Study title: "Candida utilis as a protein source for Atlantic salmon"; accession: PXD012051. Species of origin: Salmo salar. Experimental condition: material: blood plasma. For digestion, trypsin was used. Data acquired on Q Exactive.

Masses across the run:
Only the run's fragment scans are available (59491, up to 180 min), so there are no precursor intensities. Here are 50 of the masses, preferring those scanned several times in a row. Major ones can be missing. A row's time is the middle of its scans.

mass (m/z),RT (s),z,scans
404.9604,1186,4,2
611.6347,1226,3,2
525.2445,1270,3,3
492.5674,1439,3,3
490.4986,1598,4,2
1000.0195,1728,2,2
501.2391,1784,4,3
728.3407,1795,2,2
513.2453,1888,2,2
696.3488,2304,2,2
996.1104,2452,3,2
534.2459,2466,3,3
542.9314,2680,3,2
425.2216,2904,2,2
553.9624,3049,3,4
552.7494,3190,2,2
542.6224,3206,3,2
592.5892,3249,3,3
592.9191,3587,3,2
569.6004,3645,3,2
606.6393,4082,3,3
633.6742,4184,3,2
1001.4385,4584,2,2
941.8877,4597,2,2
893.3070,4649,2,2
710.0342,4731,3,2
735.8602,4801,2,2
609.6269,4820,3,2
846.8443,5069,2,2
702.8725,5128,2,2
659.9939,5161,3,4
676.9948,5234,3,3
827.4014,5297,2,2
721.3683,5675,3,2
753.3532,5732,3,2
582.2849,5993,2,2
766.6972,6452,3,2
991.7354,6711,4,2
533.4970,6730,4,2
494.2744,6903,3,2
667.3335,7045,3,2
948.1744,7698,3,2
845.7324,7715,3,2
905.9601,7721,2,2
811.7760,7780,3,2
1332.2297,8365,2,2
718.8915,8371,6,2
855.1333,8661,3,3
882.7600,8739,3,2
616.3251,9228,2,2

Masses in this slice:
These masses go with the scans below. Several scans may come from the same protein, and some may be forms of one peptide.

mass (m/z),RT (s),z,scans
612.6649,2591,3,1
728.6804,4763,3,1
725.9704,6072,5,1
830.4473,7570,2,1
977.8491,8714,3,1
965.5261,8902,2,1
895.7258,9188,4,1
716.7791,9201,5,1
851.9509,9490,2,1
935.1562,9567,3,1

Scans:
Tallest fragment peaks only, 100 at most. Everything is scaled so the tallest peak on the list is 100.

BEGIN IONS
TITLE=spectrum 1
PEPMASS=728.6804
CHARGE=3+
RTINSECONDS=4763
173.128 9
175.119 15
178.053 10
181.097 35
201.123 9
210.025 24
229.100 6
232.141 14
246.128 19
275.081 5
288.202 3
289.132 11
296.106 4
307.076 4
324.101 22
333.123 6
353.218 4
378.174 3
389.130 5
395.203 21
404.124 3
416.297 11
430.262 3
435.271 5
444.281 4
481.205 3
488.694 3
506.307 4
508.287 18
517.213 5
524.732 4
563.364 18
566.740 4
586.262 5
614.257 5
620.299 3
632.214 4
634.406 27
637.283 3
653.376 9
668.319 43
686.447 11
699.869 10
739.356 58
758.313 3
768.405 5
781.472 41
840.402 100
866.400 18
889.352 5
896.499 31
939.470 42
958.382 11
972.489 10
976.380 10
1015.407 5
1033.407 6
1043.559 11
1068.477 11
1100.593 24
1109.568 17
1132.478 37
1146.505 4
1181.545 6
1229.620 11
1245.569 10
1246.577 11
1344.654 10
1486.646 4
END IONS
Leading candidate: VTM[+15.9949]EHSGMSVGLVTAC[+57.0215]LYGR (confident)
From: Biotinidase-like (LOC123730898, A0ABM3E298)
Marked peaks: 173.13 is a2 | 175.12 is y1 | 201.12 is b2 | 232.14 is y2 | 333.12 is TAC[+57.0215] internal | 378.17 is y3-NH3 | 395.20 is y3 | 488.69 is b9(2+) | 508.29 is y4 | 566.74 is b11(2+) | 586.26 is a5 | 614.26 is b5 | 668.32 is y5 | 739.36 is y6 | 758.31 is b7 | 840.40 is y7 | 889.35 is b8 | 939.47 is y8 | 958.38 is b9-H2O | 976.38 is b9 | 1068.48 is b11-CH4SO | 1109.57 is y10 | 1132.48 is b11 | 1245.57 is b12 | 1246.58 is b12+i
Further peaks fit a co-eluting peptide: YC[+57.0215]KPMC[+57.0215]NEGFDFAFLRK [z=3] - 324.10 is b2 | 416.30 is y3 | 563.36 is y4 | 634.41 is y5 | 781.47 is y6 | 896.50 is y7 | 1043.56 is y8 | 1100.59 is y9

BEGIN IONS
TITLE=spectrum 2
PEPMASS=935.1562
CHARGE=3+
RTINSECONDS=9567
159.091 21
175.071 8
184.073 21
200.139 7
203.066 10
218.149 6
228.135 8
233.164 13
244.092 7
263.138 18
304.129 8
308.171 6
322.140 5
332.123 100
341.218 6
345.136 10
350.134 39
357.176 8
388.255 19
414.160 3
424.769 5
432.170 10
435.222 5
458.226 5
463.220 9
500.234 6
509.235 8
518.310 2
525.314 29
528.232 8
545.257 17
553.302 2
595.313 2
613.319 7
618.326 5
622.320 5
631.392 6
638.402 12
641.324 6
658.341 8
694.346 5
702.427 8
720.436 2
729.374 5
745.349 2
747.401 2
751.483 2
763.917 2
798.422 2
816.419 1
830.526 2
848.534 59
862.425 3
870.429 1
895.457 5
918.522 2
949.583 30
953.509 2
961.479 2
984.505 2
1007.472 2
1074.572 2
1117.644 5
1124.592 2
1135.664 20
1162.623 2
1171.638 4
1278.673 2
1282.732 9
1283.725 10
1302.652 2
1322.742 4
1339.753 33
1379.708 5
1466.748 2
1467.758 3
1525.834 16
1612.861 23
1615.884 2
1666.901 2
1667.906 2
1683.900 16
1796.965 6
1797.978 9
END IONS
Leading candidate: DSFISTENLLASWGFWTPLLHGLAK (confident)
From: GDH/6PGL endoplasmic bifunctional protein (LOC106582765, A0A1S3P282)
Marked peaks: 159.09 is immonium W | 175.07 is a2 | 200.14 is y2-H2O | 203.07 is b2 | 218.15 is y2 | 228.14 is NL internal | 244.09 is EN internal | 308.17 is LHG internal | 322.14 is a3 | 332.12 is b3-H2O | 341.22 is NLL internal | 350.13 is b3 | 357.18 is ENL internal | 388.26 is y4 | 424.77 is y8(2+) | 432.17 is STEN internal | 435.22 is a4 | 458.23 is TENL internal | 463.22 is b4 | 518.31 is PLLHG internal | 525.31 is y5 | 631.39 is PLLHGL internal | 638.40 is y6 | 751.48 is y7 | 798.42 is y14-NH3(2+) | 848.53 is y8 | 949.58 is y9 | 1007.47 is b9 | 1117.64 is y10-H2O | 1135.66 is y10 | 1162.62 is y21-NH3(2+) | 1282.73 is y11 | 1283.73 is y11+i | 1322.74 is y12-NH3 | 1339.75 is y12 | 1525.83 is y13 | 1612.86 is y14 | 1683.90 is y15 | 1796.97 is y16 | 1797.98 is y16+i

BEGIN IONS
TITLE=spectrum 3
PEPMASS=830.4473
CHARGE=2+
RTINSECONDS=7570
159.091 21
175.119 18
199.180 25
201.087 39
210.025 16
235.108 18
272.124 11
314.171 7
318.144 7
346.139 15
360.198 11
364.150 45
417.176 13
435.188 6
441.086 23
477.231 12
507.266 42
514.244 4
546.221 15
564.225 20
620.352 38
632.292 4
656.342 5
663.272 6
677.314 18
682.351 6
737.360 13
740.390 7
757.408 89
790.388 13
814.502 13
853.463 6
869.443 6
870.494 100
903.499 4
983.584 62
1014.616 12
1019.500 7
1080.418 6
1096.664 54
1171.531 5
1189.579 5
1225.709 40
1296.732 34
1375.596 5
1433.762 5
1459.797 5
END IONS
Leading candidate: EAYAELILHIFQGR (confident)
From: GDH/6PGL endoplasmic bifunctional protein (LOC106582765, A0A1S3P282)
Marked peaks: 175.12 is y1 | 201.09 is b2 | 235.11 is AY internal | 314.17 is AEL internal | 346.14 is b3-H2O | 360.20 is y3 | 364.15 is b3 | 417.18 is b4-H2O | 435.19 is b4 | 477.23 is YAEL internal | 507.27 is y4 | 546.22 is b5-H2O | 564.23 is b5 | 620.35 is y5 | 677.31 is b6 | 740.39 is y6-NH3 | 757.41 is y6 | 790.39 is b7 | 853.46 is y7-NH3 | 870.49 is y7 | 983.58 is y8 | 1096.66 is y9 | 1225.71 is y10 | 1296.73 is y11 | 1459.80 is y12

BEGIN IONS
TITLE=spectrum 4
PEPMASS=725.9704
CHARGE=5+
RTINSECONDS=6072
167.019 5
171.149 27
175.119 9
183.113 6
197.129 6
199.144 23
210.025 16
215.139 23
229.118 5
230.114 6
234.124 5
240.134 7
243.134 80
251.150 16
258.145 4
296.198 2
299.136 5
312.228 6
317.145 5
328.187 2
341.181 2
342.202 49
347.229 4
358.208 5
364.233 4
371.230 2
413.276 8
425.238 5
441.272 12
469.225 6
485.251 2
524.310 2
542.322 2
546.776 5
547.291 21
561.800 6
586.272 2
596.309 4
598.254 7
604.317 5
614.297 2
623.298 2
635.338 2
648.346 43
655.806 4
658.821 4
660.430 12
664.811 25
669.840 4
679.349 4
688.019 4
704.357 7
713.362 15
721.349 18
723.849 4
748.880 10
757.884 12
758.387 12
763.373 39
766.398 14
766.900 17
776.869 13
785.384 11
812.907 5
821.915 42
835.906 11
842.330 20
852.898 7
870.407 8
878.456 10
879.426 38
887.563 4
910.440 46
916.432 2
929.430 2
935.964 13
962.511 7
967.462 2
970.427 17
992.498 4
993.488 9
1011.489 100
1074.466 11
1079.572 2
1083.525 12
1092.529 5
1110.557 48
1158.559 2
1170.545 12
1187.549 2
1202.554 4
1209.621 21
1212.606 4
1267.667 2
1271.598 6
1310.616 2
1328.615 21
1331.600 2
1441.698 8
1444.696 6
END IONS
Leading candidate: VVLEKPFGHDFSSAQLLSTQLGTSLKDEEMYR (confident)
From: GDH/6PGL endoplasmic bifunctional protein (LOC106582765, A0A1S3P282)
Marked peaks: 171.15 is a2 | 175.12 is y1 | 199.14 is b2 | 299.14 is STQ-H2O internal | 312.23 is b3 | 317.15 is STQ internal | 371.23 is LEK internal | 413.28 is a4 | 441.27 is b4 | 469.23 is y3 | 561.80 is b10(2+) | 635.34 is b11(2+) | 655.81 is y11-H2O(2+) | 664.81 is y11(2+) | 669.84 is b12-H2O(2+) | 713.36 is b13-H2O(2+) | 721.35 is y12(2+) | 748.88 is b14-H2O(2+) | 757.88 is b14(2+) | 758.39 is b14(2+)+i | 776.87 is y13-NH3(2+) | 785.38 is y13(2+) | 812.91 is b15-H2O(2+) | 821.92 is b15(2+) | 835.91 is y14(2+) | 842.33 is y6 | 878.46 is b16(2+) | 879.43 is y15(2+) | 935.96 is y16(2+) | 970.43 is y7 | 992.50 is y17(2+) | 1083.53 is y8 | 1170.55 is y9 | 1271.60 is y10 | 1310.62 is y11-H2O | 1328.62 is y11 | 1441.70 is y12
Further peaks fit a co-eluting peptide: LEVVTFDTPFAGR [z=2] - 243.13 is b2 | 342.20 is b3 | 542.32 is b5 | 648.35 is y6 | 763.37 is y7 | 910.44 is y8 | 1011.49 is y9 | 1110.56 is y10 | 1209.62 is y11

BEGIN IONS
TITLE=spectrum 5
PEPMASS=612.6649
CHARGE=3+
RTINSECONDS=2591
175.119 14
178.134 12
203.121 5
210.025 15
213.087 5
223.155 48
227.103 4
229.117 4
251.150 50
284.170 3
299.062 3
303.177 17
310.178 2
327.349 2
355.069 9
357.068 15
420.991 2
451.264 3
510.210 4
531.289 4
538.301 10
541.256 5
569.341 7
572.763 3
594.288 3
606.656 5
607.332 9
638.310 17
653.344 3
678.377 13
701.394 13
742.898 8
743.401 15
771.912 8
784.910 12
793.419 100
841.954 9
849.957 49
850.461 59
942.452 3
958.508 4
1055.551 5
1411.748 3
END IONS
Leading candidate: HLTEQLRQEGIVEAGR (confident)
From: GDH/6PGL endoplasmic bifunctional protein (LOC106582765, A0A1S3P282)
Marked peaks: 175.12 is y1 | 223.16 is a2 | 229.12 is VE internal | 251.15 is b2 | 303.18 is y3 | 531.29 is y5 | 606.66 is parent-H2O(3+) | 653.34 is b11(2+) | 678.38 is y12(2+) | 701.39 is y7 | 742.90 is y13(2+) | 784.91 is y14-NH3(2+) | 793.42 is y14(2+) | 849.96 is y15(2+) | 850.46 is y15(2+)+i | 958.51 is y9

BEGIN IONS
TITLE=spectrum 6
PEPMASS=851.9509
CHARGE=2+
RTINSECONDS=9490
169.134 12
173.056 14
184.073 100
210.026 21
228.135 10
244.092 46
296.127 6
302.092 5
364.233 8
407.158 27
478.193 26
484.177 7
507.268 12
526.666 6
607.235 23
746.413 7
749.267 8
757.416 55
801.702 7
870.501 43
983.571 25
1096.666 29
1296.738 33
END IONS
Compared with scan 3, this peptide measures about 43.01 Da heavier. The peaks in common include that scan's y4, y6, y7, y8, y9 and y11. Shifted by that mass: scan 3's b2 to 244.09, b3 to 407.16, b4 to 478.19, b5 to 607.24.
Leading candidate: [+43.0058]-EAYAELILHIFQGR (fairly confident)
From: GDH/6PGL endoplasmic bifunctional protein (LOC106582765, A0A1S3P282)
Marked peaks: 173.06 is b1 | 244.09 is b2 | 364.23 is ILH internal | 407.16 is b3 | 478.19 is b4 | 507.27 is y4 | 607.24 is b5 | 757.42 is y6 | 870.50 is y7 | 983.57 is y8 | 1096.67 is y9 | 1296.74 is y11

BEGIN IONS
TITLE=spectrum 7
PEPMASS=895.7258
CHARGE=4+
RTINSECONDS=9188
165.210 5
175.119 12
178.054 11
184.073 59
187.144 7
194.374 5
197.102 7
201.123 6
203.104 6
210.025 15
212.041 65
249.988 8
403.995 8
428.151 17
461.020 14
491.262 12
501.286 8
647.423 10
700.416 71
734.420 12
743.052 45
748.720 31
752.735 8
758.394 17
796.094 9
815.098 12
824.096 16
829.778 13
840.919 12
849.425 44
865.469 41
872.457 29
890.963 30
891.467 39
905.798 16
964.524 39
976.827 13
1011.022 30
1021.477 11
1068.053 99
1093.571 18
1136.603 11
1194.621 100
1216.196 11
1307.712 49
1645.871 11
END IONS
Leading candidate: GRIPFYDQYGVIRDVIQNHLTEVMTLLTMR with an M+1 precursor (fairly confident)
From: GDH/6PGL endoplasmic bifunctional protein (LOC106582765, A0A1S3P282)
Marked peaks: 175.12 is y1 | 197.10 is b2-NH3 | 734.42 is y6 | 840.92 is b14(2+) | 849.43 is b7 | 865.47 is y7 | 872.46 is b22(3+) | 890.96 is parent-H2O(4+) | 891.47 is y15-H2O(2+) | 964.52 is y8 | 1011.02 is b17(2+) | 1068.05 is b18(2+) | 1093.57 is y9 | 1136.60 is b19(2+) | 1194.62 is y10 | 1307.71 is y11

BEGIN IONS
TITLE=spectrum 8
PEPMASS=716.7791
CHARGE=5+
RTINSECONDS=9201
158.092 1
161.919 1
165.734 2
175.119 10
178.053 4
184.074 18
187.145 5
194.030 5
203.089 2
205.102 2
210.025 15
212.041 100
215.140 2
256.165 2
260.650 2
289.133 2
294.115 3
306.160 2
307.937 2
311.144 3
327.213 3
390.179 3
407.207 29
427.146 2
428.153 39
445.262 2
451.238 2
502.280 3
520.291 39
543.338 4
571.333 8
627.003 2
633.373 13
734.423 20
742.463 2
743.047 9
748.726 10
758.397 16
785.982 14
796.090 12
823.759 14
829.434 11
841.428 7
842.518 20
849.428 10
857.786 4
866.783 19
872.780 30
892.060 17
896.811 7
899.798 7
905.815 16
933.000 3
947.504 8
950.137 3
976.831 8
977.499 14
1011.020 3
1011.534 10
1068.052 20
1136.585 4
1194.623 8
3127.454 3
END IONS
Leading candidate: GRIPFYDQYGVIRDVIQNHLTEVMTLLTMR with an M+1 precursor (confident)
From: GDH/6PGL endoplasmic bifunctional protein (LOC106582765, A0A1S3P282)
Marked peaks: 158.09 is y1-NH3 | 175.12 is y1 | 260.65 is y4(2+) | 289.13 is y2-NH3 | 306.16 is y2 | 327.21 is b3 | 390.18 is y3-NH3 | 407.21 is y3 | 502.28 is y4-H2O | 520.29 is y4 | 543.34 is a5 | 571.33 is b5 | 633.37 is y5 | 734.42 is y6 | 829.43 is b21(3+) | 849.43 is b7 | 947.50 is y8-NH3 | 1011.02 is b17(2+) | 1068.05 is b18(2+) | 1136.59 is b19(2+) | 1194.62 is y10

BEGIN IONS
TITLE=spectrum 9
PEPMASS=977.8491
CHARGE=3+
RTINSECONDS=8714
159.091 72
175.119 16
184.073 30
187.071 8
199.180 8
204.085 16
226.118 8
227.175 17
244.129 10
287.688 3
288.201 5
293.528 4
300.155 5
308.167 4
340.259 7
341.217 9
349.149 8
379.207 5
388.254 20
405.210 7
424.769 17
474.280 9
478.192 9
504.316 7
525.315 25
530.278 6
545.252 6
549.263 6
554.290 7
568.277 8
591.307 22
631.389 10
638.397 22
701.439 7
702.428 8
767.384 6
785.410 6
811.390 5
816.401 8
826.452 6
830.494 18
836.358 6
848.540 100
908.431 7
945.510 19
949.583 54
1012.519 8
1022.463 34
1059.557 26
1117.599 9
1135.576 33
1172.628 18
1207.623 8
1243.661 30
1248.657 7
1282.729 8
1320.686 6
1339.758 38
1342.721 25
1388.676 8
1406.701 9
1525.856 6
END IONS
Relative to scan 2, this peptide measures about 128.08 Da heavier. Shared peaks include scan 2's y5, y6, y8, y8(2+), y9, y11, y12 and y13. Shifted by that mass: that scan's b4 to 591.31 (b5 here), b9 to 1135.58 (b10 here).
Leading candidate: KDSFISTENLLASWGFWTPLLHGLAK (confident)
From: GDH/6PGL endoplasmic bifunctional protein (LOC106582765, A0A1S3P282)
Marked peaks: 159.09 is immonium W | 199.18 is LL-CO internal | 226.12 is b2-H2O | 227.18 is LL internal | 244.13 is b2 | 341.22 is NLL internal | 379.21 is HGLA internal | 388.25 is y4 | 424.77 is y8(2+) | 525.32 is y5 | 568.28 is b10(2+) | 591.31 is b5 | 631.39 is PLLHGL internal | 638.40 is y6 | 816.40 is b15-H2O(2+) | 848.54 is y8 | 908.43 is b8 | 949.58 is y9 | 1022.46 is b9 | 1135.58 is b10 | 1248.66 is b11 | 1282.73 is y11 | 1339.76 is y12 | 1406.70 is b13 | 1525.86 is y13

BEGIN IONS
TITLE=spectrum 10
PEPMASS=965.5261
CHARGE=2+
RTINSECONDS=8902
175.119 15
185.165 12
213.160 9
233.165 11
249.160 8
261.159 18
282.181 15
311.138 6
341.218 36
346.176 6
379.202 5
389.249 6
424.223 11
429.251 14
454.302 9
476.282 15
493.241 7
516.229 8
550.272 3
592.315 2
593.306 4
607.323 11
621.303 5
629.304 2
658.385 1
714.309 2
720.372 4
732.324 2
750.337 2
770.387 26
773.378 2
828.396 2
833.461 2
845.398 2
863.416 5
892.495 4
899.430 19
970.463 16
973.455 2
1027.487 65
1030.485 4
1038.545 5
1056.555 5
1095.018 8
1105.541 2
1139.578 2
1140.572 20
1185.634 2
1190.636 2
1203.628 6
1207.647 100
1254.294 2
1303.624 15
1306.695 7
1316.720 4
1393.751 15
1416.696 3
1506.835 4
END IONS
Leading candidate: LFYLSVPAFAYAVIAER (confident)
From: GDH/6PGL endoplasmic bifunctional protein (LOC106582765, A0A1S3P282)
Marked peaks: 175.12 is y1 | 233.17 is a2 | 261.16 is b2 | 424.22 is b3 | 621.30 is PAFAYA internal | 658.39 is y6 | 892.50 is y8 | 1038.55 is b9 | 1190.64 is y11-NH3 | 1207.65 is y11 | 1306.70 is y12 | 1393.75 is y13 | 1506.84 is y14

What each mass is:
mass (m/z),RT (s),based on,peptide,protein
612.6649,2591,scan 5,HLTEQLRQEGIVEAGR,GDH/6PGL endoplasmic bifunctional protein (A0A1S3P282)
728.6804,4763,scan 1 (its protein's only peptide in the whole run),VTM[+15.9949]EHSGMSVGLVTAC[+57.0215]LYGR,Biotinidase-like (A0ABM3E298) (rests on one peptide)
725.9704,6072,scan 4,VVLEKPFGHDFSSAQLLSTQLGTSLKDEEMYR,GDH/6PGL endoplasmic bifunctional protein (A0A1S3P282)
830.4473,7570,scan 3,EAYAELILHIFQGR,GDH/6PGL endoplasmic bifunctional protein (A0A1S3P282)
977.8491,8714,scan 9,KDSFISTENLLASWGFWTPLLHGLAK,GDH/6PGL endoplasmic bifunctional protein (A0A1S3P282)
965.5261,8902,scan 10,LFYLSVPAFAYAVIAER,GDH/6PGL endoplasmic bifunctional protein (A0A1S3P282)
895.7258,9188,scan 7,GRIPFYDQYGVIRDVIQNHLTEVMTLLTMR with an M+1 precursor,GDH/6PGL endoplasmic bifunctional protein (A0A1S3P282)
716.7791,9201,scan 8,GRIPFYDQYGVIRDVIQNHLTEVMTLLTMR with an M+1 precursor,GDH/6PGL endoplasmic bifunctional protein (A0A1S3P282)
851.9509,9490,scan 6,[+43.0058]-EAYAELILHIFQGR,GDH/6PGL endoplasmic bifunctional protein (A0A1S3P282)
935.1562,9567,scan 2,DSFISTENLLASWGFWTPLLHGLAK,GDH/6PGL endoplasmic bifunctional protein (A0A1S3P282)

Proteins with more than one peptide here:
- Scans 2, 3, 4, 5, 6, 7, 8, 9 and 10: 7 peptides of GDH/6PGL endoplasmic bifunctional protein (LOC106582765, A0A1S3P282). These scans cover residues 131-163, 178-209, 257-286 and 460-499 of its 795 residues.